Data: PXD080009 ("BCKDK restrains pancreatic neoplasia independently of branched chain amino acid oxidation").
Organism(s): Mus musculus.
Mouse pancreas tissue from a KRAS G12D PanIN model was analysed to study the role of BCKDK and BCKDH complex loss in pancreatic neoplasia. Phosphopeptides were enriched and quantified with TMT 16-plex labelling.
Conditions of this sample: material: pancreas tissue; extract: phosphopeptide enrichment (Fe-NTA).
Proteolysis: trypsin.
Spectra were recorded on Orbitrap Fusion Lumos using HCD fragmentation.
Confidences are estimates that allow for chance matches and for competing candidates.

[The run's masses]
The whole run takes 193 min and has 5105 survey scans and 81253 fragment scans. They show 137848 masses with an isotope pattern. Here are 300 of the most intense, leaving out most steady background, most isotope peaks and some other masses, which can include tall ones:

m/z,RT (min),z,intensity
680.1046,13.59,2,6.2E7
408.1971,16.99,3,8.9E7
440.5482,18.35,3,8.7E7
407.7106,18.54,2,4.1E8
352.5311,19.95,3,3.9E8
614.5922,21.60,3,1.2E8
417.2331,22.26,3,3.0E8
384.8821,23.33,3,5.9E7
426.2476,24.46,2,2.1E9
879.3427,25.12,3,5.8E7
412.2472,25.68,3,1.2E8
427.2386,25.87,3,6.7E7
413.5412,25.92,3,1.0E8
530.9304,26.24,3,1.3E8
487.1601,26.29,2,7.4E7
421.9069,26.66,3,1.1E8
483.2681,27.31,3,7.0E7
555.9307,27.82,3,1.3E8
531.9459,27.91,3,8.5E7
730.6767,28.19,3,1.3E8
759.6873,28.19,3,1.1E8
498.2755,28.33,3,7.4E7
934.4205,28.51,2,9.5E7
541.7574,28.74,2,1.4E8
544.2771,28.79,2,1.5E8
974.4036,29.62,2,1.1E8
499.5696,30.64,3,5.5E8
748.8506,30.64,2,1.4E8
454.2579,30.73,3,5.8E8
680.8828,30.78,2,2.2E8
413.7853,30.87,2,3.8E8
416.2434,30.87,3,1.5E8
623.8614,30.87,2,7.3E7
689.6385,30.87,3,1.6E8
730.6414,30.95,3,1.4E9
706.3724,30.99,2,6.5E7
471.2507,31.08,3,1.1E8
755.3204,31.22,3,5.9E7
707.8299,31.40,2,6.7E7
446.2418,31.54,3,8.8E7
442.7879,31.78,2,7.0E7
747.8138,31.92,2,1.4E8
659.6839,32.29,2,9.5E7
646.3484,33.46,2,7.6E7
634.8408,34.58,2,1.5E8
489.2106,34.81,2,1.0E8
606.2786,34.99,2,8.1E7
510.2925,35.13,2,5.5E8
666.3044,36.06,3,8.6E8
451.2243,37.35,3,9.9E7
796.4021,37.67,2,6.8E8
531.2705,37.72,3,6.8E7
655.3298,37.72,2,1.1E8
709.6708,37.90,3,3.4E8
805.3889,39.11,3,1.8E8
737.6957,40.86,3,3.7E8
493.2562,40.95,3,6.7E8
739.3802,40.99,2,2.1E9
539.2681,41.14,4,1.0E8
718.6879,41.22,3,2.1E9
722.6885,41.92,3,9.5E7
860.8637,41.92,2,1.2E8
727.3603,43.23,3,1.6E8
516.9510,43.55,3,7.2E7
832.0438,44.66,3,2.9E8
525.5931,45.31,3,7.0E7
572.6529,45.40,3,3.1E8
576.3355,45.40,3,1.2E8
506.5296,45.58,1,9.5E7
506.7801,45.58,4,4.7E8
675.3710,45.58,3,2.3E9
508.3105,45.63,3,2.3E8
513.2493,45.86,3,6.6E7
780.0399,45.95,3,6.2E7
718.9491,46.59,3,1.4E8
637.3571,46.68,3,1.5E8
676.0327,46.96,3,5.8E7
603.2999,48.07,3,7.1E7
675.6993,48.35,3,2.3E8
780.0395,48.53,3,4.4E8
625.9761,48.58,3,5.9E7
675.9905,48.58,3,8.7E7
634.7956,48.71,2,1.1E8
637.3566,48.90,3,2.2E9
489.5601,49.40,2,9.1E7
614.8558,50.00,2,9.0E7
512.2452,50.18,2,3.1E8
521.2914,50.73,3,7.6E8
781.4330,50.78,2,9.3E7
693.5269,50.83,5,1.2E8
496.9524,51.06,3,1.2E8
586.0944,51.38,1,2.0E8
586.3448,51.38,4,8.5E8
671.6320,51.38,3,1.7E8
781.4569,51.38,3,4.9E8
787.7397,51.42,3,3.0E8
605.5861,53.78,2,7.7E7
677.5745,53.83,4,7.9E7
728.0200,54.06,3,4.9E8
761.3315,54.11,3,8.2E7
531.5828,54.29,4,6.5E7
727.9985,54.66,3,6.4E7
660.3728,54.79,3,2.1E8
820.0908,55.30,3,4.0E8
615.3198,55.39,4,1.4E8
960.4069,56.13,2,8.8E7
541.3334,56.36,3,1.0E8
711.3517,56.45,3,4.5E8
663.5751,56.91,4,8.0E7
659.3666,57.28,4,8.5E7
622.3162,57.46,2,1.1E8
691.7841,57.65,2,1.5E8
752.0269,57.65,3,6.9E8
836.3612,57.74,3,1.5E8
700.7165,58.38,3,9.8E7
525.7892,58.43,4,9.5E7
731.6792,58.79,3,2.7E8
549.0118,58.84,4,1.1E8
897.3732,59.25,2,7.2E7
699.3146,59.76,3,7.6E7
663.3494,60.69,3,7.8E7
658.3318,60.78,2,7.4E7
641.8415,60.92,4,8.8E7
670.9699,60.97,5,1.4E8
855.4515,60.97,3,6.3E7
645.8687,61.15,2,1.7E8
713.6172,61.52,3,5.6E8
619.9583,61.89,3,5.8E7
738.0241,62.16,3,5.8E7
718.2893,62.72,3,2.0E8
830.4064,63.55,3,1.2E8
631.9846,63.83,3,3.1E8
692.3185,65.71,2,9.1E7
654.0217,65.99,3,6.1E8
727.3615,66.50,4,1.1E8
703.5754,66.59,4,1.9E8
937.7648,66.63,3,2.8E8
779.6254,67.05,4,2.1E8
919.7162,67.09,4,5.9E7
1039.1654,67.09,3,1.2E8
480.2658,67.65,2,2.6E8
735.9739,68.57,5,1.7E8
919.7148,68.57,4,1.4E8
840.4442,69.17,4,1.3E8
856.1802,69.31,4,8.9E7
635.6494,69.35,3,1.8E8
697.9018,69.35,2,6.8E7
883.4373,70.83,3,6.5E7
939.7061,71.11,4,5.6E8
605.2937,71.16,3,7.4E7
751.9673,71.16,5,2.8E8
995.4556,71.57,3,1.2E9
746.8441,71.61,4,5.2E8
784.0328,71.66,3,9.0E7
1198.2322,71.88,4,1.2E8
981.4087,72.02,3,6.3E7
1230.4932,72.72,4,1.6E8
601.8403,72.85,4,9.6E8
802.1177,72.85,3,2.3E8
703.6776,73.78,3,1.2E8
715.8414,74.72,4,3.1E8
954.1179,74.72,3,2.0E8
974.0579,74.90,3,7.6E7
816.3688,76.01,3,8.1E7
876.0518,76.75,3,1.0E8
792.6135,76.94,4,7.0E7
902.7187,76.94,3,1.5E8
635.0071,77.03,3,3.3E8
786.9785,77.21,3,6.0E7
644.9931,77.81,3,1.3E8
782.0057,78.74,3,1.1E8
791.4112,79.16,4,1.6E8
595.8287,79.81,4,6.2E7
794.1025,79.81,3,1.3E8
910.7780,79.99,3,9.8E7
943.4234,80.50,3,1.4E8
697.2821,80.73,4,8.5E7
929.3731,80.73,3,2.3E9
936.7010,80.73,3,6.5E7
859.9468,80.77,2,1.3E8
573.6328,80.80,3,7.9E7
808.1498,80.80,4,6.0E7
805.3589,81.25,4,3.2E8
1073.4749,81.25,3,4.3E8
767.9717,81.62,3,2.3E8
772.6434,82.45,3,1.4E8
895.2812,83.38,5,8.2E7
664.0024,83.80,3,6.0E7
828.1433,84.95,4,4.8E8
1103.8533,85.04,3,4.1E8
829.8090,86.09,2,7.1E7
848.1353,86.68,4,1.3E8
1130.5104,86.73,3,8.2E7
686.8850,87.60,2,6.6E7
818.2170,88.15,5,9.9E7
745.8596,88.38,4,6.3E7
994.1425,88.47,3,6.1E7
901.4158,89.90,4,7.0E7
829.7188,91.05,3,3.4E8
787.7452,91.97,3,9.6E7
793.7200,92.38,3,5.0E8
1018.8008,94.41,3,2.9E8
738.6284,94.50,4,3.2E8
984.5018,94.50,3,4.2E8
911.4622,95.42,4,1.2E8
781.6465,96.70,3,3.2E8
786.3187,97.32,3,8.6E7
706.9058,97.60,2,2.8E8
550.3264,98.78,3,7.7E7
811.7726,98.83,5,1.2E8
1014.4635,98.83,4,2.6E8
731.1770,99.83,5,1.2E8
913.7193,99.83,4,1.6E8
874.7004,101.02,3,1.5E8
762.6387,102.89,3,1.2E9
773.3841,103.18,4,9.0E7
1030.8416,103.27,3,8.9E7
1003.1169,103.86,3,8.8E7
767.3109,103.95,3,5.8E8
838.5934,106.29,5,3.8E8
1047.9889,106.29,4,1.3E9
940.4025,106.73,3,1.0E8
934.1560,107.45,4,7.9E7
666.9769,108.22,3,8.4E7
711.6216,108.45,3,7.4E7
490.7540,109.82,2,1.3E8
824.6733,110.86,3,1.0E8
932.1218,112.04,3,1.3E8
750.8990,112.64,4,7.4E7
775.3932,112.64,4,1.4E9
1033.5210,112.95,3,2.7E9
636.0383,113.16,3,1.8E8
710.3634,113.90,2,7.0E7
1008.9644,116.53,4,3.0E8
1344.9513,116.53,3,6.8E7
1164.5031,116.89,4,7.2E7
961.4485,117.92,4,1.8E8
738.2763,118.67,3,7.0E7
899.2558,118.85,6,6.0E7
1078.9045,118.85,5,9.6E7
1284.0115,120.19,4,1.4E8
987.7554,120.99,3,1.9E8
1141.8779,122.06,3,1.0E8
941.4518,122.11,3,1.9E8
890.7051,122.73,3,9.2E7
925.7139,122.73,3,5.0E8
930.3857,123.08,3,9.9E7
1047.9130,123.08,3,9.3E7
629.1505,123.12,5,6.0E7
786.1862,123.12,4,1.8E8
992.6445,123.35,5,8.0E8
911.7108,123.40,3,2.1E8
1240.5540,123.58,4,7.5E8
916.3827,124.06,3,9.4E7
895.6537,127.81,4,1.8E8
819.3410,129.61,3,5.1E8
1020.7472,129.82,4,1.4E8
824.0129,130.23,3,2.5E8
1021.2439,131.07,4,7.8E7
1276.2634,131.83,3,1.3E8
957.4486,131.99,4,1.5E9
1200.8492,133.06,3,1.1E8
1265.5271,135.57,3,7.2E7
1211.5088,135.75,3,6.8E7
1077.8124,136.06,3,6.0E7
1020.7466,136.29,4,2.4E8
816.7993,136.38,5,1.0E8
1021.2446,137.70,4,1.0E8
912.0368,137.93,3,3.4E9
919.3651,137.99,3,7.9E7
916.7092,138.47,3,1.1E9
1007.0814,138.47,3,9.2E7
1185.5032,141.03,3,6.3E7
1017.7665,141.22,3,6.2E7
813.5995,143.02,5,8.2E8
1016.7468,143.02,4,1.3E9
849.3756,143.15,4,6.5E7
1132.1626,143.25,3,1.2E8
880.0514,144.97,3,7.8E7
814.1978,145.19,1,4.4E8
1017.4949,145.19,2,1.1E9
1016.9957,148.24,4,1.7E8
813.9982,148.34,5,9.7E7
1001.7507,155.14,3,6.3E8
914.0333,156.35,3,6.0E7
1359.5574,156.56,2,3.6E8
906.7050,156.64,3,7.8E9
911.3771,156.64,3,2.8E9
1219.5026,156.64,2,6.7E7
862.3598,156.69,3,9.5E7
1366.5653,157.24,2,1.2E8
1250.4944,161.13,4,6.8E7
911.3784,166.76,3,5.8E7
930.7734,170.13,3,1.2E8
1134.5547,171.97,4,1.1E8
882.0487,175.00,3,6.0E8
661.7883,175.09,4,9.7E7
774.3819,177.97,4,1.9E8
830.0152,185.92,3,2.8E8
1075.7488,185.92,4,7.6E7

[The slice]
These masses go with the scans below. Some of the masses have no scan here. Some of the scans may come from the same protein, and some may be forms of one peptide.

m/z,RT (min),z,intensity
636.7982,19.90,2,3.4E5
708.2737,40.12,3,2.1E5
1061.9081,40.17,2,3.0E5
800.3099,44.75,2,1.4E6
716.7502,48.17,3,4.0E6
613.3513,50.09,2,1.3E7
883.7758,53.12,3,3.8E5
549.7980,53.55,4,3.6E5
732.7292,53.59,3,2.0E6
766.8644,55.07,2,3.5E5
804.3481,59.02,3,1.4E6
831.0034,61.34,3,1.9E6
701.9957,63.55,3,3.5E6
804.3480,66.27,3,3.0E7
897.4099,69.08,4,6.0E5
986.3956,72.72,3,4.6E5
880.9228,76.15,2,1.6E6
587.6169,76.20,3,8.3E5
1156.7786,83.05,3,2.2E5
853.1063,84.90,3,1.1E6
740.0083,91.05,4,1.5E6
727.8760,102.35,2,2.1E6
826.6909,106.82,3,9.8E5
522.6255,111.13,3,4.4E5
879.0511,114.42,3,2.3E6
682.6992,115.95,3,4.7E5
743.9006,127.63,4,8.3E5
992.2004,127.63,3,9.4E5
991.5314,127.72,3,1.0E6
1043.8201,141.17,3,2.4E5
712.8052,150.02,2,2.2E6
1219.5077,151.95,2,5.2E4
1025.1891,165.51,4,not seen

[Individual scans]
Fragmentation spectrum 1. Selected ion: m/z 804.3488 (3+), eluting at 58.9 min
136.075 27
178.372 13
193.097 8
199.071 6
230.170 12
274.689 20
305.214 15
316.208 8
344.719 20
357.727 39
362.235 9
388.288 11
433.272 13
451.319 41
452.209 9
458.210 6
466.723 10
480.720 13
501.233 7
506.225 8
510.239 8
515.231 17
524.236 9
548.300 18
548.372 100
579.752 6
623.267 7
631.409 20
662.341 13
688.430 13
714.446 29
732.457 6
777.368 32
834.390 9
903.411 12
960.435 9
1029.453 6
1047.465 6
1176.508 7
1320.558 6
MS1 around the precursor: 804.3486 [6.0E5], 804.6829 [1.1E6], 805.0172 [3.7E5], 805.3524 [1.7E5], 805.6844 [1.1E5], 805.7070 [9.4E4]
Top candidate: (+304.21)-GADNDGS(+79.97)GSESGYTT(+79.97)PK(+304.21) [secure]
Peak annotations: 136.075: imm Y, 274.689: y2++, 305.214: cleaved tag, 316.208: y3-H3PO4++, 362.235: b1, 433.272: b2, 451.319: y1, 548.300: b3, 548.372: y2, 631.409: y3-H3PO4, 662.341: b4, 732.457: y4-H3PO4, 777.368: b5, 834.390: b6, 903.411: b7-H3PO4, 960.435: b8-H3PO4, 1047.465: b9-H3PO4, 1176.508: b10-H3PO4, 1320.558: b12-H3PO4

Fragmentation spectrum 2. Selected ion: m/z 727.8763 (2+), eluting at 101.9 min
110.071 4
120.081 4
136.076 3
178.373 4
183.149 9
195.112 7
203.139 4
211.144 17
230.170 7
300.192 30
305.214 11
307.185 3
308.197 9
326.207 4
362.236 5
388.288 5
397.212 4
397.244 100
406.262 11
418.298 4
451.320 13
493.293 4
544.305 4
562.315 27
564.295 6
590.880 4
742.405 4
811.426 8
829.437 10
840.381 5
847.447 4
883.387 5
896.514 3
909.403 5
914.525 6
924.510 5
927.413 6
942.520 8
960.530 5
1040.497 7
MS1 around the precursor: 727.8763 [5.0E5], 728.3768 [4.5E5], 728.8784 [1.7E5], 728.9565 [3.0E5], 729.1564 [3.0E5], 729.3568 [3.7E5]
Top candidate: (+304.21)-TSS(+79.97)PTSLPPLA [secure]
Peak annotations: 183.149: internal-LP-CO, 195.112: internal-PP, 203.139: y2, 211.144: internal-LP, 300.192: y3, 305.214: cleaved tag, 308.197: internal-LPP, 397.244: y4, 406.262: b1, 493.293: b2, 562.315: b3-H3PO4, 840.381: b5-H2O, 847.447: b6-H3PO4, 927.413: b6-H2O, 960.530: b7-H3PO4, 1040.497: b7-H2O

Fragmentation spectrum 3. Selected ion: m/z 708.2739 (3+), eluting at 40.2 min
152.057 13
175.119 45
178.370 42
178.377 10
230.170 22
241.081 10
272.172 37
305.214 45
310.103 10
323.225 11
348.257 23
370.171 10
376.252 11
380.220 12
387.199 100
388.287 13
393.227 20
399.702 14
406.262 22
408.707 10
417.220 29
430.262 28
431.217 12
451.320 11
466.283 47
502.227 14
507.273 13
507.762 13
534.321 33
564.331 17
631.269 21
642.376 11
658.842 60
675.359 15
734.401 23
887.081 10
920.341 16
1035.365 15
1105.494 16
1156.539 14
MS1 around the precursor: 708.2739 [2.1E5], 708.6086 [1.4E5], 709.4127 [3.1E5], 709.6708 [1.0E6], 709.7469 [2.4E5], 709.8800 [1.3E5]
Top candidate: (+304.21)-TQES(+79.97)EEDC(+57.02)EEDPDR [secure]
Peak annotations: 175.119: y1, 305.214: cleaved tag, 370.171: y3-NH3, 387.199: y3, 406.262: b1, 502.227: y4, 534.321: b2, 631.269: y5, 920.341: y7, 1035.365: y8, 1105.494: b7-H3PO4

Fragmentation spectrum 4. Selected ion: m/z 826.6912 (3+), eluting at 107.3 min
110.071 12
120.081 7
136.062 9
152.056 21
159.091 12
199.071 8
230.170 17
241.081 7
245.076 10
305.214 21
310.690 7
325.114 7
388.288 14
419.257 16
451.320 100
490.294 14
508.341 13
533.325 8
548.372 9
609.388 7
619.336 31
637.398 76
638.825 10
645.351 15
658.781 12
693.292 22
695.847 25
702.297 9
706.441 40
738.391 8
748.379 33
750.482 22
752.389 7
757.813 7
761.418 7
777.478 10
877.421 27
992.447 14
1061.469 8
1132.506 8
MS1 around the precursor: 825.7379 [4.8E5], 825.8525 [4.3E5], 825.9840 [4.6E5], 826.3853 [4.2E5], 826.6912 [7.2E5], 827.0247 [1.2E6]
Top candidate: (+304.21)-NAEEEDS(+79.97)AS(+79.97)DSELWK(+304.21) [uncertain]; (+304.21)-NAEEEDS(+79.97)ASDS(+79.97)ELWK(+304.21) [outside chance]; (+304.21)-NAEEEDSAS(+79.97)DS(+79.97)ELWK(+304.21) [outside chance]
The peaks do not settle the modification site.
Peak annotations (best match): 159.091: imm W, 245.076: internal-ED, 305.214: cleaved tag, 310.690: y2-NH3++, 419.257: b1, 451.320: y1, 490.294: b2, 619.336: b3, 637.398: y2, 748.379: b4, 750.482: y3, 877.421: b5, 992.447: b6, 1061.469: b7-H3PO4, 1132.506: b8-H3PO4

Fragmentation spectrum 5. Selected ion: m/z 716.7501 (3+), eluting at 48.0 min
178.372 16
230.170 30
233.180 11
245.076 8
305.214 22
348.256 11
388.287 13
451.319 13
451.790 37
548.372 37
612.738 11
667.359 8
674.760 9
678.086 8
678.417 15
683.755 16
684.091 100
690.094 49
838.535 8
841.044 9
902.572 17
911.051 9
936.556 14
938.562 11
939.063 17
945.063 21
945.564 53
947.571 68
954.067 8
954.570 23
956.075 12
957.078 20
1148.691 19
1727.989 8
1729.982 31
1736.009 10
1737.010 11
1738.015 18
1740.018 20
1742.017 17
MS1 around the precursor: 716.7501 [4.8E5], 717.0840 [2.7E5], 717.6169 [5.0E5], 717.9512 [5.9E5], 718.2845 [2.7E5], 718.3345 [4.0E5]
Top candidate: (+42.01)-GDK(+304.21)K(+304.21)S(+79.97)PTRPK(+304.21) [probable]
Peak annotations: 305.214: cleaved tag, 451.319: y1, 451.790: y5++, 548.372: y2, 684.091: parent-H3PO4+++, 902.572: y5, 1148.691: b5-H3PO4

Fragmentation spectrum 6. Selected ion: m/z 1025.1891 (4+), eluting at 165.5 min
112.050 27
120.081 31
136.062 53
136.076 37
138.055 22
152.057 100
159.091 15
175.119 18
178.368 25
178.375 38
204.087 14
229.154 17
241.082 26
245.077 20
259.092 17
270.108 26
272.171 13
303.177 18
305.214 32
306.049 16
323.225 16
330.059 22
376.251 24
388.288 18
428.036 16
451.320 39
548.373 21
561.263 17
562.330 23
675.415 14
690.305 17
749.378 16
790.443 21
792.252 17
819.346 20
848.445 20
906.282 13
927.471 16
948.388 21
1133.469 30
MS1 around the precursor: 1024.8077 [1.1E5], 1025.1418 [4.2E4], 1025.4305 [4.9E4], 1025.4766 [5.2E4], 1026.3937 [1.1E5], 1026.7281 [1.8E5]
Top candidate: (+304.21)-AWLDEDS(+79.97)NLS(+79.97)PS(+79.97)PLRDLPGDLEGQEEEEEQR [favoured]
Peak annotations: 159.091: imm W, 175.119: y1, 270.108: internal-PGD, 303.177: y2, 305.214: cleaved tag, 376.251: b1, 561.263: y4, 562.330: b2, 675.415: b3, 690.305: y5, 790.443: b4, 819.346: y6, 948.388: y7, 1133.469: y9

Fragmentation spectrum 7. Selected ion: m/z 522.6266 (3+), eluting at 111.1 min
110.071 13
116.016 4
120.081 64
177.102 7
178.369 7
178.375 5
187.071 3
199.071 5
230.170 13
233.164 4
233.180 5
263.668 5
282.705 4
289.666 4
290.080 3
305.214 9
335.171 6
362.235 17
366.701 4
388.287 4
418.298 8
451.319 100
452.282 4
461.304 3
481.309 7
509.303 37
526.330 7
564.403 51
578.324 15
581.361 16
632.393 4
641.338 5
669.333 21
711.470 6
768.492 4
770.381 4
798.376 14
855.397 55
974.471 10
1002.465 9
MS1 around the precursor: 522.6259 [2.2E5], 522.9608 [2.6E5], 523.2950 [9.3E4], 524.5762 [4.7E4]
Top candidate: (+304.21)-GFC(+57.02)EGFLK(+304.21) [secure]
Peak annotations: 120.081: imm F, 187.071: internal-EG, 282.705: y2++, 290.080: internal-C(+57.02)E, 305.214: cleaved tag, 362.235: b1, 451.319: y1, 481.309: a2, 509.303: b2, 564.403: y2, 641.338: a3, 669.333: b3, 711.470: y3, 768.492: y4, 770.381: a4, 798.376: b4, 855.397: b5, 974.471: a6, 1002.465: b6

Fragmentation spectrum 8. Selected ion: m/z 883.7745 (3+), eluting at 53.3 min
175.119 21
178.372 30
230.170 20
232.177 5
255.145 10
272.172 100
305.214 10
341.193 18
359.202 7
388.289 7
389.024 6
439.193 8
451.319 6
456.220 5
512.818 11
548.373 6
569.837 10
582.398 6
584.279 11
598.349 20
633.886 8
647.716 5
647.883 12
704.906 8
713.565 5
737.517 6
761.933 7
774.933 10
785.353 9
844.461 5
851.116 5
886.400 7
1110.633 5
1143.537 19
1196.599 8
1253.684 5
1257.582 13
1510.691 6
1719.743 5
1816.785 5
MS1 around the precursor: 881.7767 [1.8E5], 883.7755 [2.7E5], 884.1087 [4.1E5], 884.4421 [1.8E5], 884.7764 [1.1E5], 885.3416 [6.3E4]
Top candidate: (+304.21)-K(+304.21)GTENGVNGTVTSNGADS(+79.97)PR [secure]
Peak annotations: 175.119: y1, 255.145: y2-NH3, 272.172: y2, 305.214: cleaved tag, 341.193: y3-H3PO4, 456.220: y4-H3PO4, 512.818: b4++, 569.837: b5++, 584.279: y6-H3PO4, 598.349: b6++, 647.883: b7++, 704.906: b8++, 737.517: b1, 774.933: b10-H2O++, 785.353: y8-H3PO4, 851.116: parent-H3PO4+++, 886.400: y9-H3PO4, 1143.537: y12-H3PO4, 1257.582: y13-H3PO4

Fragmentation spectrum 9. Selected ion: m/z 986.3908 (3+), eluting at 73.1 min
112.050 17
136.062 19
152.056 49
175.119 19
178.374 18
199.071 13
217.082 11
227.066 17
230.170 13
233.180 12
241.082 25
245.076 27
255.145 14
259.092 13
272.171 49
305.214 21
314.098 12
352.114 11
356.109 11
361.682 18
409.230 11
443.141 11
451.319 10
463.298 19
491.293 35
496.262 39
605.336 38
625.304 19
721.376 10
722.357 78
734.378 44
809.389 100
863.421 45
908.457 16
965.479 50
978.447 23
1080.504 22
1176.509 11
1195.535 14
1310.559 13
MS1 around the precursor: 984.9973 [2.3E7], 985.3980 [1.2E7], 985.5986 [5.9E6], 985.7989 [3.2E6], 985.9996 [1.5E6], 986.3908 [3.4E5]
Top candidate: (+304.21)-WNEEDT(+79.97)DEDEDDDGVSPESHPR [secure]
Peak annotations: 175.119: y1, 199.071: internal-ES-H2O, 217.082: internal-ES, 227.066: internal-ED-H2O, 241.082: internal-EE-H2O, 245.076: internal-ED, 255.145: y2-NH3, 259.092: internal-EE, 272.171: y2, 305.214: cleaved tag, 361.682: y6++, 409.230: y3, 463.298: a1, 491.293: b1, 496.262: y4, 605.336: b2, 625.304: y5, 722.357: y6, 734.378: b3, 809.389: y7, 863.421: b4, 908.457: y8, 965.479: y9, 978.447: b5, 1080.504: y10, 1176.509: b7-H3PO4, 1195.535: y11, 1310.559: y12

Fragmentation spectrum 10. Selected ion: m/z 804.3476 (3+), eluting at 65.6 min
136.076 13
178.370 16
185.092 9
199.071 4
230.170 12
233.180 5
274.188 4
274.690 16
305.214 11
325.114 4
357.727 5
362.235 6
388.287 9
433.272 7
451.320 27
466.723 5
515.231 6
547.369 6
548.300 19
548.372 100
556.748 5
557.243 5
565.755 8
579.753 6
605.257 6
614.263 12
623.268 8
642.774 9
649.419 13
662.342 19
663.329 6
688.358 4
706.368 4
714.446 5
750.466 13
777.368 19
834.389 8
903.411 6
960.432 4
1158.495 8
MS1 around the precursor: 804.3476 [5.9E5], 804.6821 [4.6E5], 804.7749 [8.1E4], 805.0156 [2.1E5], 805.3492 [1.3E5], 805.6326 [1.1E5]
Top candidate: (+304.21)-GADNDGS(+79.97)GSES(+79.97)GYTTPK(+304.21) [outside chance]; (+304.21)-GADNDGS(+79.97)GS(+79.97)ESGYTTPK(+304.21) [outside chance]; (+304.21)-GADNDGSGS(+79.97)ES(+79.97)GYTTPK(+304.21) [outside chance]; (+304.21)-GADNDGS(+79.97)GSESGY(+79.97)TTPK(+304.21) [outside chance]
The peaks do not settle the modification site.
Peak annotations (best match): 136.076: imm Y, 274.690: y2++, 305.214: cleaved tag, 362.235: b1, 433.272: b2, 451.320: y1, 548.300: b3, 548.372: y2, 649.419: y3, 662.342: b4, 750.466: y4, 777.368: b5, 834.389: b6, 903.411: b7-H3PO4, 960.432: b8-H3PO4

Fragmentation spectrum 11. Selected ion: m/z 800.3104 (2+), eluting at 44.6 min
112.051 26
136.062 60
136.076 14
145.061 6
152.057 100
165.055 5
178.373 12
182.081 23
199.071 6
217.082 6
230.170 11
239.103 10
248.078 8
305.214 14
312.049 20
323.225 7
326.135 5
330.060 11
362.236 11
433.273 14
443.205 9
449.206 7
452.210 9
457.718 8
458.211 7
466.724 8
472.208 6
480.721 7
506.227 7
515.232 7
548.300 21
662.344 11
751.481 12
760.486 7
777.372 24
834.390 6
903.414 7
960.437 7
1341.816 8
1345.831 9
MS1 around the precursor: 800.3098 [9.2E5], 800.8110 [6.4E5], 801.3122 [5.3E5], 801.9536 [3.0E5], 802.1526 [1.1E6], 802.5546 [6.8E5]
Against scan 1, this peptide measures about 811.42 Da lighter. Recurring here: that scan's b1, b2, b3, b4, b5 and b6.
Top candidate: (+304.21)-GADNDGS(+79.97)GSESGY [secure]
Peak annotations: 136.076: imm Y, 182.081: y1, 239.103: y2, 305.214: cleaved tag, 326.135: y3, 362.236: b1, 433.273: b2, 548.300: b3, 662.344: b4, 777.372: b5, 834.390: b6, 903.414: b7-H3PO4, 960.437: b8-H3PO4

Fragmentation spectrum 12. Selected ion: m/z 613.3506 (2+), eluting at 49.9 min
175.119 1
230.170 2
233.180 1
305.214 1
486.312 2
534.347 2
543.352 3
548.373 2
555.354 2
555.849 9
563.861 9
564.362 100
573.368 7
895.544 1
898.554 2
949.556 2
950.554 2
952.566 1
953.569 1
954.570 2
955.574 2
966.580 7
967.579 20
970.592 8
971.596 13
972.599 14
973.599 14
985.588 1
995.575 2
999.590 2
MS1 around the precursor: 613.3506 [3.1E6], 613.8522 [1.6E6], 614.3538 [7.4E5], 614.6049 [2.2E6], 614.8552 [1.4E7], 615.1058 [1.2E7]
Top candidate: unidentified

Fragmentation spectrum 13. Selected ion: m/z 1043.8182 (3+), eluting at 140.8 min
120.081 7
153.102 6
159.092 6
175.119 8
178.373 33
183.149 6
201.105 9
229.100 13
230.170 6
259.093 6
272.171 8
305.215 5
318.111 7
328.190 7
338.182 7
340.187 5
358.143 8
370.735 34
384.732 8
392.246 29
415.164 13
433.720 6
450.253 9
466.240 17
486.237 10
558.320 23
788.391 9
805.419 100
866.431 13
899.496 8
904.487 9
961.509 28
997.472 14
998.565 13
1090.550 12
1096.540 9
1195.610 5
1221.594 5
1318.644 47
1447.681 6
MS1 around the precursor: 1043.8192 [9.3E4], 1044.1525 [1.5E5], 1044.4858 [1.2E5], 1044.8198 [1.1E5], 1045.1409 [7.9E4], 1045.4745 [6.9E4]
Top candidate: (+304.21)-SPS(+79.97)PLMVVDNEEEPMEGVPLEQYR [secure]
Peak annotations: 175.119: y1, 201.105: internal-PM-CO, 229.100: internal-PM, 259.093: internal-EE, 305.215: cleaved tag, 318.111: internal-MEG, 338.182: y2, 340.187: internal-PLE, 358.143: internal-EPM, 392.246: b1, 415.164: internal-PMEG, 466.240: y3, 558.320: b3-H3PO4, 788.391: y6-NH3, 805.419: y6, 866.431: b5, 899.496: b6-H3PO4, 904.487: y7, 961.509: y8, 997.472: b6, 998.565: b7-H3PO4, 1090.550: y9, 1096.540: b7, 1195.610: b8, 1221.594: y10, 1318.644: y11, 1447.681: y12

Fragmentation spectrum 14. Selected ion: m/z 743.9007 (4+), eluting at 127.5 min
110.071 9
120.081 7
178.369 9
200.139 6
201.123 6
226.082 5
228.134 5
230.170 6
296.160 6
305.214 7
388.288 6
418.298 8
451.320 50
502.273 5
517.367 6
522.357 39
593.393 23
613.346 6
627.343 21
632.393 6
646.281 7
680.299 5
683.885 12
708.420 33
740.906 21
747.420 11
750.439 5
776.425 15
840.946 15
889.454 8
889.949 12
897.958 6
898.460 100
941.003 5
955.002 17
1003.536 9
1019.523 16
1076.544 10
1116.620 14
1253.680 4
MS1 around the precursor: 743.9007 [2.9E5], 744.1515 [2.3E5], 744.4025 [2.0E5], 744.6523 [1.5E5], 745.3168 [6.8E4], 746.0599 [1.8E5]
Top candidate: (+304.21)-LVDDQQLHLNAEDIENLDAAK(+304.21) [secure]
Peak annotations: 110.071: imm H, 200.139: internal-LN-CO, 228.134: internal-LN, 305.214: cleaved tag, 418.298: b1, 451.320: y1, 517.367: b2, 522.357: y2, 593.393: y3, 627.343: b8++, 632.393: b3, 683.885: b9++, 708.420: y4, 740.906: b10++, 747.420: b4, 776.425: b11++, 840.946: b12++, 889.454: b13-H2O++, 889.949: b13-NH3++, 898.460: b13++, 955.002: b14++, 1003.536: b6, 1019.523: b15++, 1076.544: b16++, 1116.620: b7, 1253.680: b8

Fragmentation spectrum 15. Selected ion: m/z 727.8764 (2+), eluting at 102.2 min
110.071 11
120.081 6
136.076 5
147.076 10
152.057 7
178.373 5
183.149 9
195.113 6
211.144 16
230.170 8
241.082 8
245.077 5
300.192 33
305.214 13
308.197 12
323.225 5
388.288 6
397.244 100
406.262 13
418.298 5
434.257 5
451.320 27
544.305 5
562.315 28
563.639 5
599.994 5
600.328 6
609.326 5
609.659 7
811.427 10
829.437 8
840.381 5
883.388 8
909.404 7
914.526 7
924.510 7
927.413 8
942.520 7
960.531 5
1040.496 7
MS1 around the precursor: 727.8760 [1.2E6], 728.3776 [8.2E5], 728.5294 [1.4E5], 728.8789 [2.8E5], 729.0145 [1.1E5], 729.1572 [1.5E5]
Same precursor as scan 2 and at about the same time. Shared peaks include that scan's b1, y3 and y4.
Top candidate: (+304.21)-TSS(+79.97)PTSLPPLA [favoured]; (+304.21)-TS(+79.97)SPTSLPPLA [outside chance]
The peaks do not settle the modification site.
Peak annotations (best match): 183.149: internal-LP-CO, 195.113: internal-PP, 211.144: internal-LP, 300.192: y3, 305.214: cleaved tag, 308.197: internal-LPP, 397.244: y4, 406.262: b1, 562.315: b3-H3PO4, 840.381: b5-H2O, 927.413: b6-H2O, 960.531: b7-H3PO4, 1040.496: b7-H2O

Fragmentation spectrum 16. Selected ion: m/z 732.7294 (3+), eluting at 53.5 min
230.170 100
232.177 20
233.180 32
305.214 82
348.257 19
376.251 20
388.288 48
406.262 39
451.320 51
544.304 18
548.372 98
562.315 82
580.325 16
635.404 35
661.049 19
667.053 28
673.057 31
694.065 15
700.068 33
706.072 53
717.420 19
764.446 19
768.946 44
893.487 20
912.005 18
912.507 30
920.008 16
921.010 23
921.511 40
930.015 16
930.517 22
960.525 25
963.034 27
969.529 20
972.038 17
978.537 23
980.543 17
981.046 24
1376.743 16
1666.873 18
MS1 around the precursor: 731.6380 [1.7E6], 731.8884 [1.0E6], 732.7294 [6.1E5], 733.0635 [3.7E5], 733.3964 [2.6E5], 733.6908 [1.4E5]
Top candidate: (+304.21)-TSS(+79.97)PNK(+304.21)EESPK(+304.21) [probable]; (+304.21)-TS(+79.97)SPNK(+304.21)EESPK(+304.21) [outside chance]
The peaks do not settle the modification site.
Peak annotations (best match): 305.214: cleaved tag, 406.262: b1, 451.320: y1, 548.372: y2, 562.315: b3-H3PO4, 635.404: y3, 700.068: parent-H3PO4+++, 764.446: y4, 768.946: y8++, 893.487: y5

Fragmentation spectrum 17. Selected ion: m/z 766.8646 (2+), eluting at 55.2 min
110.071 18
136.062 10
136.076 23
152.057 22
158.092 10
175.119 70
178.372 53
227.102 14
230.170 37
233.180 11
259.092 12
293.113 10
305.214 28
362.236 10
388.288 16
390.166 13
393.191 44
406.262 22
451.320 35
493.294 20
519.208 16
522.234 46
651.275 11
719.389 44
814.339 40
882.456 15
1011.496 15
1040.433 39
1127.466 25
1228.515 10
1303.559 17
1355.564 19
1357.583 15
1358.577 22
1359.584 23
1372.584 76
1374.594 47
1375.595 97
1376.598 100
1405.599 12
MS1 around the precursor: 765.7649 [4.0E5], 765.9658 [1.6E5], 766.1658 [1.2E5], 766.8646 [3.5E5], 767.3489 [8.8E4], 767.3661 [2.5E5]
Top candidate: (+304.21)-TSPEYEESMR [secure]
Peak annotations: 136.076: imm Y, 158.092: y1-NH3, 175.119: y1, 305.214: cleaved tag, 390.166: internal-PEY, 393.191: y3, 406.262: b1, 493.294: b2, 519.208: internal-PEYE, 522.234: y4, 651.275: y5, 719.389: b4, 814.339: y6, 882.456: b5, 1011.496: b6, 1040.433: y8, 1127.466: y9

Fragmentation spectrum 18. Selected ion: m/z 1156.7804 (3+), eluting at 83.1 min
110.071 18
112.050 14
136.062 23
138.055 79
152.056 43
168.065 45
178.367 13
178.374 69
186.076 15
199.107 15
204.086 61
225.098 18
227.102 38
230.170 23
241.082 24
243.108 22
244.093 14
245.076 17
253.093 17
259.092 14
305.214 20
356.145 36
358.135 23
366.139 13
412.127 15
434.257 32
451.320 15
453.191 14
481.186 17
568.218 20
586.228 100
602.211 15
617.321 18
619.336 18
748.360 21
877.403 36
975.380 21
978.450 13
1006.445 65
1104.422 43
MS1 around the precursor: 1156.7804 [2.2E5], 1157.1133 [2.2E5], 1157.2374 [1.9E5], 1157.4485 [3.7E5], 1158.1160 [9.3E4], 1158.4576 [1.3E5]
Top candidate: (+304.21)-ENS(+79.97)MEEPEEMDSQDAETTNTTEPMDHS [probable]
Peak annotations: 110.071: imm H, 225.098: y2-H2O, 243.108: y2, 305.214: cleaved tag, 356.145: internal-EEP, 358.135: y3, 434.257: b1, 481.186: internal-PMDH, 568.218: y5-H2O, 586.228: y5, 602.211: internal-PEEMD, 617.321: b3-H3PO4, 748.360: b4-H3PO4, 877.403: b5-H3PO4, 975.380: b5, 1006.445: b6-H3PO4, 1104.422: b6

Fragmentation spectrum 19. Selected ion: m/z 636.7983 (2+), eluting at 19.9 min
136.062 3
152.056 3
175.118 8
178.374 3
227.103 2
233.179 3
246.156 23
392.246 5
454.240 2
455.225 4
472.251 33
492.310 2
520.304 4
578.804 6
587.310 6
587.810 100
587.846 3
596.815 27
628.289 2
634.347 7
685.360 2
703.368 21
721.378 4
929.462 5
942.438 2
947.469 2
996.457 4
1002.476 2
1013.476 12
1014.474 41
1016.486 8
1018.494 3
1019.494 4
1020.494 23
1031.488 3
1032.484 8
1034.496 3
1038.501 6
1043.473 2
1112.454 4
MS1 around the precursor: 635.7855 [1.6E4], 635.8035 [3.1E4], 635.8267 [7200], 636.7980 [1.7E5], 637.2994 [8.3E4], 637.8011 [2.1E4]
Top candidate: (+304.21)-SNGAS(+79.97)PEAR [probable]
Peak annotations: 175.118: y1, 227.103: internal-PE, 246.156: y2, 392.246: b1, 454.240: y4-H2O, 455.225: y4-NH3, 472.251: y4, 587.810: parent-H3PO4++, 628.289: parent-NH3++, 634.347: b4, 703.368: b5-H3PO4, 929.462: b7-H3PO4

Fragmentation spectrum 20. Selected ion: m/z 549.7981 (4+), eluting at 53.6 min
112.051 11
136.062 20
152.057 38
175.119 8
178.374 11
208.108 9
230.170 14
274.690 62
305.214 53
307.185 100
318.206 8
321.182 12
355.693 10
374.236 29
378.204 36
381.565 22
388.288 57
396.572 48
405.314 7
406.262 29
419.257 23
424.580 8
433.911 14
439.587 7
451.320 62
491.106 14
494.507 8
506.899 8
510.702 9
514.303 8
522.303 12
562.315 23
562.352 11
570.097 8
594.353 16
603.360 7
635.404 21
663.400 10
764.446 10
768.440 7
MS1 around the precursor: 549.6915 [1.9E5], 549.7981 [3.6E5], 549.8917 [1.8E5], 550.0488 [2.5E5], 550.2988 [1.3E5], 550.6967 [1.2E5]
Same neutral mass as scan 16, in a different charge state and at about the same time. Recurring here: scan 16's b1, y1, y3 and y4.
Top candidate: (+304.21)-TSS(+79.97)PNK(+304.21)EESPK(+304.21) [favoured]; (+304.21)-TS(+79.97)SPNK(+304.21)EESPK(+304.21) [outside chance]
The peaks do not settle the modification site.
Peak annotations (best match): 274.690: y2++, 305.214: cleaved tag, 318.206: y3++, 406.262: b1, 451.320: y1, 562.315: b3-H3PO4, 603.360: b6-H3PO4++, 635.404: y3, 663.400: y6++, 764.446: y4

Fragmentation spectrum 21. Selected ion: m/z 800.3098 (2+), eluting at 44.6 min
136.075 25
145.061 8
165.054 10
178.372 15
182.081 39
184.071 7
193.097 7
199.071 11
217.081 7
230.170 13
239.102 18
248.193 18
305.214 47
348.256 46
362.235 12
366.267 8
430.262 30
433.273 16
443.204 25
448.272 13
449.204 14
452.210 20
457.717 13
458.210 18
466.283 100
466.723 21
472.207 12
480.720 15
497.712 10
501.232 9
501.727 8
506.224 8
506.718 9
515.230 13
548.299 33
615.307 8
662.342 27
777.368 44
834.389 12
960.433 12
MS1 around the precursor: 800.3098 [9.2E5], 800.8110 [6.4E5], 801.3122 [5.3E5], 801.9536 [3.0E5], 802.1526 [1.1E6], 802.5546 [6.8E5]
Same precursor as scan 11 and at about the same time. Recurring here: scan 11's b1, b2, b3, b4, b5, b6, y1 and y2.
Top candidate: (+304.21)-GADNDGS(+79.97)GSESGY [secure]
Peak annotations: 136.075: imm Y, 182.081: y1, 239.102: y2, 305.214: cleaved tag, 362.235: b1, 433.273: b2, 548.299: b3, 662.342: b4, 777.368: b5, 834.389: b6, 960.433: b8-H3PO4

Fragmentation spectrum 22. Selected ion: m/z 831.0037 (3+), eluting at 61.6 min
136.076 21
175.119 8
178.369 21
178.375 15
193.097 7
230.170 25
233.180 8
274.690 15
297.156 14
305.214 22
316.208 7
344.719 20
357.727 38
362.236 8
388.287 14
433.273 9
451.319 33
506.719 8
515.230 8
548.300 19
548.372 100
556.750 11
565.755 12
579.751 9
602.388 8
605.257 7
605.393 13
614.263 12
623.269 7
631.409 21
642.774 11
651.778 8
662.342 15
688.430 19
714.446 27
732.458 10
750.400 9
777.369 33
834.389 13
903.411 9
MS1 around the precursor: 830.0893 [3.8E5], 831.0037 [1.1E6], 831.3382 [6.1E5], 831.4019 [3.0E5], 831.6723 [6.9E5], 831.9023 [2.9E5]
Top candidate: (+304.21)-GADNDGS(+79.97)GS(+79.97)ESGYTT(+79.97)PK(+304.21) [outside chance]; (+304.21)-GADNDGS(+79.97)GSES(+79.97)GYTT(+79.97)PK(+304.21) [outside chance]; (+304.21)-GADNDGSGS(+79.97)ES(+79.97)GYTT(+79.97)PK(+304.21) [outside chance]
The peaks do not settle the modification site.
Peak annotations (best match): 136.076: imm Y, 274.690: y2++, 305.214: cleaved tag, 316.208: y3-H3PO4++, 362.236: b1, 433.273: b2, 451.319: y1, 548.300: b3, 548.372: y2, 631.409: y3-H3PO4, 662.342: b4, 732.458: y4-H3PO4, 777.369: b5, 834.389: b6, 903.411: b7-H3PO4

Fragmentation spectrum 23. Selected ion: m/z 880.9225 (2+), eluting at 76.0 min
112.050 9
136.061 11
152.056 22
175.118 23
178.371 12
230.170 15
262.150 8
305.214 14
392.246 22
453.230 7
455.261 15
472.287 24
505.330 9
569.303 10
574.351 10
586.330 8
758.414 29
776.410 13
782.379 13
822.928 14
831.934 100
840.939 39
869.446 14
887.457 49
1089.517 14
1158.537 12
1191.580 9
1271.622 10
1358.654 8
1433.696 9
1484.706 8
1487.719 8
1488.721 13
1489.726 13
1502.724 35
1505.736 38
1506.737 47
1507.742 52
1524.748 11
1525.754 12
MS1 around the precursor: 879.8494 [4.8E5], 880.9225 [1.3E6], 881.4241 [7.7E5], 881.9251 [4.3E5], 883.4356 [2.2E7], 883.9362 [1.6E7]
Top candidate: (+304.21)-SLS(+79.97)SDEATNPISR [secure]
Peak annotations: 175.118: y1, 262.150: y2, 305.214: cleaved tag, 392.246: b1, 455.261: y4-NH3, 472.287: y4, 505.330: b2, 569.303: y5-NH3, 574.351: b3-H3PO4, 586.330: y5, 758.414: y7, 776.410: b5-H3PO4, 831.934: parent-H3PO4++, 869.446: y8-H2O, 887.457: y8, 1089.517: y10, 1158.537: y11-H3PO4, 1191.580: b9-H3PO4, 1271.622: y12-H3PO4

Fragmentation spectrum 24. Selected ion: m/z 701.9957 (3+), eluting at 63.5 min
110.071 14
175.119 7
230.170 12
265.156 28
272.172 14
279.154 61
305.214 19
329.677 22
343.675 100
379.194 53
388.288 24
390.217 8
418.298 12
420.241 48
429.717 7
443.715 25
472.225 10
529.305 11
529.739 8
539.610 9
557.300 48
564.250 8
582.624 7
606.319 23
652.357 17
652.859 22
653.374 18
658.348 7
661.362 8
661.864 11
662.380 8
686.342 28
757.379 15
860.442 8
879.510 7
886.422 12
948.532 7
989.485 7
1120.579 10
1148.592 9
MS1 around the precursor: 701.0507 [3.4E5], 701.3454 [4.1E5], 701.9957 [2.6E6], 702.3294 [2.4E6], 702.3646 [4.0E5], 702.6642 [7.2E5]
Top candidate: (+304.21)-DHEAEGDS(+79.97)GK(+304.21)EEL [secure]
Peak annotations: 110.071: imm H, 279.154: b2++, 305.214: cleaved tag, 343.675: b3++, 379.194: b4++, 420.241: b1, 443.715: b5++, 472.225: b6++, 529.305: a2, 529.739: b7++, 557.300: b2, 564.250: b8-H3PO4++, 658.348: a3, 686.342: b3, 757.379: b4, 879.510: y5, 886.422: b5, 948.532: y6-H3PO4, 1120.579: y8-H3PO4

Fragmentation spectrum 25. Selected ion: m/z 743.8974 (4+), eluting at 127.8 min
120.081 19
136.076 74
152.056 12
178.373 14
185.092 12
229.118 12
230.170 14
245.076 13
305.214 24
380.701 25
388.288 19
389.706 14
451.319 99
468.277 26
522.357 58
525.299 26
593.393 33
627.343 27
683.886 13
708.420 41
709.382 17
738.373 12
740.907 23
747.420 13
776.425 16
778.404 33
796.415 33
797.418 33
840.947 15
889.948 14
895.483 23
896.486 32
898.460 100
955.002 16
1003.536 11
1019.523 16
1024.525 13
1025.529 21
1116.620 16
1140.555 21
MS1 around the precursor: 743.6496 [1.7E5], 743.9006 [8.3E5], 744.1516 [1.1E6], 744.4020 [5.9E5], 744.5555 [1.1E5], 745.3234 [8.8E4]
The same precursor as scan 14 and at about the same time. Shared peaks include scan 14's b12++, b13++, b14++, b15++, y1, y2, y3 and y4.
Top candidate: (+304.21)-LVDDQQLHLNAEDIENLDAAK(+304.21) [secure]
Peak annotations: 229.118: internal-DI, 245.076: internal-ED, 305.214: cleaved tag, 451.319: y1, 468.277: y6++, 522.357: y2, 593.393: y3, 627.343: b8++, 683.886: b9++, 708.420: y4, 738.373: y11-NH3++, 740.907: b10++, 747.420: b4, 776.425: b11++, 840.947: b12++, 889.948: b13-NH3++, 898.460: b13++, 955.002: b14++, 1003.536: b6, 1019.523: b15++, 1116.620: b7

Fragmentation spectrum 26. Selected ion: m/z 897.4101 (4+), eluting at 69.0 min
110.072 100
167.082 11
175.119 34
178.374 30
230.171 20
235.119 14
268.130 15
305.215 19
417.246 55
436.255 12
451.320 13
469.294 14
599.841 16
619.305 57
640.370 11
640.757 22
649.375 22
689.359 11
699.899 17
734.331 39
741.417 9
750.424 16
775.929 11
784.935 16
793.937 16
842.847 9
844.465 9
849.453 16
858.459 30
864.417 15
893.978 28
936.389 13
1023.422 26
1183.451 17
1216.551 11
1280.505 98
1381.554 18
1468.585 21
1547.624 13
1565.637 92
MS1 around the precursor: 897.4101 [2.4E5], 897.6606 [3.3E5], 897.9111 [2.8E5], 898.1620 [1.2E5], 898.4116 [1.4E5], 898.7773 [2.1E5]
Top candidate: (+304.21)-MK(+304.21)S(+79.97)SSSVTTSEAHPSTPC(+57.02)SSDDSDLER [favoured]; (+304.21)-MK(+304.21)SS(+79.97)SSVTTSEAHPSTPC(+57.02)SSDDSDLER [outside chance]; (+304.21)-MK(+304.21)SSSS(+79.97)VTTSEAHPSTPC(+57.02)SSDDSDLER [outside chance]; (+304.21)-MK(+304.21)SSS(+79.97)SVTTSEAHPSTPC(+57.02)SSDDSDLER [outside chance]
The peaks do not settle the modification site.
Peak annotations (best match): 110.072: imm H, 175.119: y1, 235.119: internal-HP, 305.215: cleaved tag, 417.246: y3, 436.255: b1, 469.294: b3-H3PO4++, 599.841: b6-H3PO4++, 619.305: y5, 640.757: y11++, 649.375: b7-H3PO4++, 689.359: b7-H2O++, 699.899: b8-H3PO4++, 734.331: y6, 750.424: b9-H3PO4++, 793.937: b10-H3PO4++, 842.847: y15-H2O++, 858.459: b11-H3PO4++, 893.978: b12-H3PO4++, 936.389: y8, 1023.422: y9, 1183.451: y10, 1280.505: y11, 1381.554: y12, 1468.585: y13, 1547.624: y14-H2O, 1565.637: y14

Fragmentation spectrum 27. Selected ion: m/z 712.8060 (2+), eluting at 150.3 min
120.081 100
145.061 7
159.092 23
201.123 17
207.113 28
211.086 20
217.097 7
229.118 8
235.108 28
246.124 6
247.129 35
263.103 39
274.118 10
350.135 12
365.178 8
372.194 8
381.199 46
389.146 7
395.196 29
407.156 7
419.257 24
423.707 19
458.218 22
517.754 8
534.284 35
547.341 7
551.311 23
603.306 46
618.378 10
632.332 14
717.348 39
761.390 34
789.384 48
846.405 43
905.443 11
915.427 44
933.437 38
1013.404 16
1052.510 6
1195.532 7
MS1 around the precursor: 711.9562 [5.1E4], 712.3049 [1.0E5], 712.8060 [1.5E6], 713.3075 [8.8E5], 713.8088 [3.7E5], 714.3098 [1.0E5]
Top candidate: (+304.21)-NDS(+79.97)WGSFDL [secure]
Peak annotations: 120.081: imm F, 145.061: internal-GS, 159.092: imm W, 207.113: internal-SF-CO, 217.097: internal-SF-H2O, 229.118: y2-H2O, 235.108: internal-SF, 247.129: y2, 263.103: internal-FD, 350.135: internal-SFD, 407.156: internal-GSFD, 419.257: b1, 534.284: b2, 603.306: b3-H3PO4, 789.384: b4-H3PO4, 846.405: b5-H3PO4, 933.437: b6-H3PO4, 1013.404: b6-H2O, 1195.532: b8-H3PO4

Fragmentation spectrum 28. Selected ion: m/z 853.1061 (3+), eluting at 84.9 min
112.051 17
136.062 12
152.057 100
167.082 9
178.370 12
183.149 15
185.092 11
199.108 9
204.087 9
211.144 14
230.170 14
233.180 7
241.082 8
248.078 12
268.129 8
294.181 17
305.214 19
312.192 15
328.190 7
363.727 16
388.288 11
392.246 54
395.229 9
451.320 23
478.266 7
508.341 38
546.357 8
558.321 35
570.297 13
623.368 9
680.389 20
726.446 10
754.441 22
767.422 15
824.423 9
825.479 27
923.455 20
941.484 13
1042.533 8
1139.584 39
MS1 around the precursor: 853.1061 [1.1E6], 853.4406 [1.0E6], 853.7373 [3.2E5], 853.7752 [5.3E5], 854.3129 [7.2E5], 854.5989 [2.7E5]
Top candidate: (+304.21)-SPS(+79.97)PVAPSPLTPTSSSGDGK(+304.21) [secure]
Peak annotations: 167.082: internal-PS-H2O, 183.149: internal-PL-CO, 185.092: internal-PS, 199.108: internal-TP, 211.144: internal-PL, 294.181: internal-PLT-H2O, 305.214: cleaved tag, 312.192: internal-PLT, 392.246: b1, 395.229: internal-PSPL, 451.320: y1, 508.341: y2, 558.321: b3-H3PO4, 570.297: y9++, 623.368: y3, 680.389: y4, 754.441: b5-H3PO4, 767.422: y5, 825.479: b6-H3PO4, 923.455: b6, 941.484: y7, 1042.533: y8, 1139.584: y9

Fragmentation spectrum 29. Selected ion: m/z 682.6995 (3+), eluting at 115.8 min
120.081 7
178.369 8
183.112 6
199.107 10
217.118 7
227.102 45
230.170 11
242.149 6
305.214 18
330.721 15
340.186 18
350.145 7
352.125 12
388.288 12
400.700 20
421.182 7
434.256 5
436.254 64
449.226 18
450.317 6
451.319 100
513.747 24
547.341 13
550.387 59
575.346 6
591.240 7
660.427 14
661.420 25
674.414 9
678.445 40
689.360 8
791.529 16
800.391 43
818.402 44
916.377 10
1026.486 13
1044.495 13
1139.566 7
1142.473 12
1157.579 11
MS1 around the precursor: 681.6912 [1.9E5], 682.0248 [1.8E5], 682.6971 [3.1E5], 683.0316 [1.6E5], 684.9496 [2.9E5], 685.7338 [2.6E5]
Top candidate: (+304.21)-MPSS(+79.97)EPELIQVK(+304.21) [uncertain]; (+304.21)-MPS(+79.97)SEPELIQVK(+304.21) [uncertain]
The peaks do not settle the modification site.
Peak annotations (best match): 199.107: internal-EP-CO, 227.102: internal-EP, 242.149: internal-IQ, 305.214: cleaved tag, 340.186: internal-PEL, 436.254: b1, 451.319: y1, 550.387: y2, 661.420: y3-NH3, 678.445: y3, 689.360: b4-H3PO4, 791.529: y4, 818.402: b5-H3PO4, 916.377: b5, 1044.495: b7-H3PO4, 1142.473: b7, 1157.579: b8-H3PO4

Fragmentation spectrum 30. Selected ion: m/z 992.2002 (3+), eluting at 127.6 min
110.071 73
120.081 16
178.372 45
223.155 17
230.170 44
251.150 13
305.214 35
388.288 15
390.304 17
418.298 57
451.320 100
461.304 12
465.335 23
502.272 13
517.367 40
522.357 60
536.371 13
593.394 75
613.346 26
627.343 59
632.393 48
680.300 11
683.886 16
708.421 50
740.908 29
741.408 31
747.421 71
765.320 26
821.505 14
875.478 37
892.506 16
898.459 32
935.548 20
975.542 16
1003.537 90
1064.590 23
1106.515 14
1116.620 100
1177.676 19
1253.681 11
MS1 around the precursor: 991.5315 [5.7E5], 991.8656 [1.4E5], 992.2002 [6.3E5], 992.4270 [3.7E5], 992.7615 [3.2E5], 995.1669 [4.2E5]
Top candidate: (+304.21)-LVDDQQLHLNAEDIENLDAAK(+304.21) with an M+2 precursor [secure]
Peak annotations: 110.071: imm H, 223.155: internal-LH-CO, 251.150: internal-LH, 305.214: cleaved tag, 390.304: a1, 418.298: b1, 451.320: y1, 517.367: b2, 522.357: y2, 593.394: y3, 627.343: b8++, 632.393: b3, 683.886: b9++, 708.421: y4, 740.908: b10++, 741.408: b10++ iso1, 747.421: b4, 821.505: y5, 875.478: b5, 898.459: b13++, 935.548: y6, 975.542: a6, 1003.537: b6, 1064.590: y7, 1116.620: b7, 1177.676: y8, 1253.681: b8

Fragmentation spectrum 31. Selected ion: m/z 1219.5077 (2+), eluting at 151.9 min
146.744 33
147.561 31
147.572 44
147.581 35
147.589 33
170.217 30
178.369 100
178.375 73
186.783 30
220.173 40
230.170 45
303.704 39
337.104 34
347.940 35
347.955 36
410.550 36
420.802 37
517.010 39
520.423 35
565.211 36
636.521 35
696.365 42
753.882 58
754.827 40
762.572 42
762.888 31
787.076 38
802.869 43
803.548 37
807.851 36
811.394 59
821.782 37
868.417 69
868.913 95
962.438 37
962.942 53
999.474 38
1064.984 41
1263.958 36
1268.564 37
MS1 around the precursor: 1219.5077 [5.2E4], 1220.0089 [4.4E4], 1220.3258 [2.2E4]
Top candidate: no peptide assigned

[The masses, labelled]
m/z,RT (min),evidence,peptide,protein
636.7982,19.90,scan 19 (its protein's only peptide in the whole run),(+304.21)-SNGAS(+79.97)PEAR,Trim29 (rests on one peptide)
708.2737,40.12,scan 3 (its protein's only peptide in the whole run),(+304.21)-TQES(+79.97)EEDC(+57.02)EEDPDR,Psen2 (rests on one peptide)
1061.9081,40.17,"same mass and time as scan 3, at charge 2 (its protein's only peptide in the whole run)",(+304.21)-TQES(+79.97)EEDC(+57.02)EEDPDR,Psen2 (rests on one peptide)
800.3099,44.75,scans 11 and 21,(+304.21)-GADNDGS(+79.97)GSESGY,Nufip2
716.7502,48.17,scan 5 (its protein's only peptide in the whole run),(+42.01)-GDK(+304.21)K(+304.21)S(+79.97)PTRPK(+304.21),Yaf2 (or a close relative) (rests on one peptide)
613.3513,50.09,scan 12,no label,-
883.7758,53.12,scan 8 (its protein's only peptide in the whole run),(+304.21)-K(+304.21)GTENGVNGTVTSNGADS(+79.97)PR,Tram1 (rests on one peptide)
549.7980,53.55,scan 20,(+304.21)-TSS(+79.97)PNK(+304.21)EESPK(+304.21) (site uncertain),Papola
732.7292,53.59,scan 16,(+304.21)-TSS(+79.97)PNK(+304.21)EESPK(+304.21) (site uncertain),Papola
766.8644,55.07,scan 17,(+304.21)-TSPEYEESMR,Erp27
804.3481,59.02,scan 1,(+304.21)-GADNDGS(+79.97)GSESGYTT(+79.97)PK(+304.21),Nufip2
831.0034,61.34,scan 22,(+304.21)-GADNDGS(+79.97)GS(+79.97)ESGYTT(+79.97)PK(+304.21) (site uncertain),Nufip2
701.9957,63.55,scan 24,(+304.21)-DHEAEGDS(+79.97)GK(+304.21)EEL,Erp27
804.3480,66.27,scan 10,(+304.21)-GADNDGS(+79.97)GSES(+79.97)GYTTPK(+304.21) (site uncertain),Nufip2
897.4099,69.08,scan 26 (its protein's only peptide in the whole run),(+304.21)-MK(+304.21)S(+79.97)SSSVTTSEAHPSTPC(+57.02)SSDDSDLER (site uncertain),Vasp (rests on one peptide)
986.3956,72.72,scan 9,(+304.21)-WNEEDT(+79.97)DEDEDDDGVSPESHPR,Nop2
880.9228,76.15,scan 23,(+304.21)-SLS(+79.97)SDEATNPISR,Nufip2
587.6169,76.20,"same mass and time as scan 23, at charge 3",(+304.21)-SLS(+79.97)SDEATNPISR,Nufip2
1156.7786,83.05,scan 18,(+304.21)-ENS(+79.97)MEEPEEMDSQDAETTNTTEPMDHS,Vcpip1
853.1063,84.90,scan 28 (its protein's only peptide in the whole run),(+304.21)-SPS(+79.97)PVAPSPLTPTSSSGDGK(+304.21),Gorab (rests on one peptide)
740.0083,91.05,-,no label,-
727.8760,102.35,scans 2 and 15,(+304.21)-TSS(+79.97)PTSLPPLA,Eif4g3
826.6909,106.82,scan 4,(+304.21)-NAEEEDS(+79.97)AS(+79.97)DSELWK(+304.21) (site uncertain),Fra10ac1
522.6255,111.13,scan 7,(+304.21)-GFC(+57.02)EGFLK(+304.21),Erp27
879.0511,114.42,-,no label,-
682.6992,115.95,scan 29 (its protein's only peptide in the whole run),(+304.21)-MPSS(+79.97)EPELIQVK(+304.21) (site uncertain),Slc1a5 (rests on one peptide)
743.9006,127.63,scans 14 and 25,(+304.21)-LVDDQQLHLNAEDIENLDAAK(+304.21),Erp27
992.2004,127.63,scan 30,(+304.21)-LVDDQQLHLNAEDIENLDAAK(+304.21) with an M+2 precursor,Erp27
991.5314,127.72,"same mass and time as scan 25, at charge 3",(+304.21)-LVDDQQLHLNAEDIENLDAAK(+304.21),Erp27
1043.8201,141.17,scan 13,(+304.21)-SPS(+79.97)PLMVVDNEEEPMEGVPLEQYR,Ino80b
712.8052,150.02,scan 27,(+304.21)-NDS(+79.97)WGSFDL,Nufip2
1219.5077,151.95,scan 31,no label,-
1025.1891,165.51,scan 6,(+304.21)-AWLDEDS(+79.97)NLS(+79.97)PS(+79.97)PLRDLPGDLEGQEEEEEQR (uncertain),"Ino80b, if the peptide is right"

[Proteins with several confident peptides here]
- Scans 1, 10, 11, 21, 22, 23 and 27: 4 peptides of FMR1-interacting protein NUFIP2 (Nufip2, Q5F2E7). These scans cover residues 111-123, 207-223 and 647-655 of its 692 residues.
- Scans 7, 14, 17, 24, 25 and 30: 4 peptides of Endoplasmic reticulum resident protein 27 (Erp27, Q9D8U3). These scans cover residues 111-131, 171-180, 247-254 and 260-272 of its 272 residues.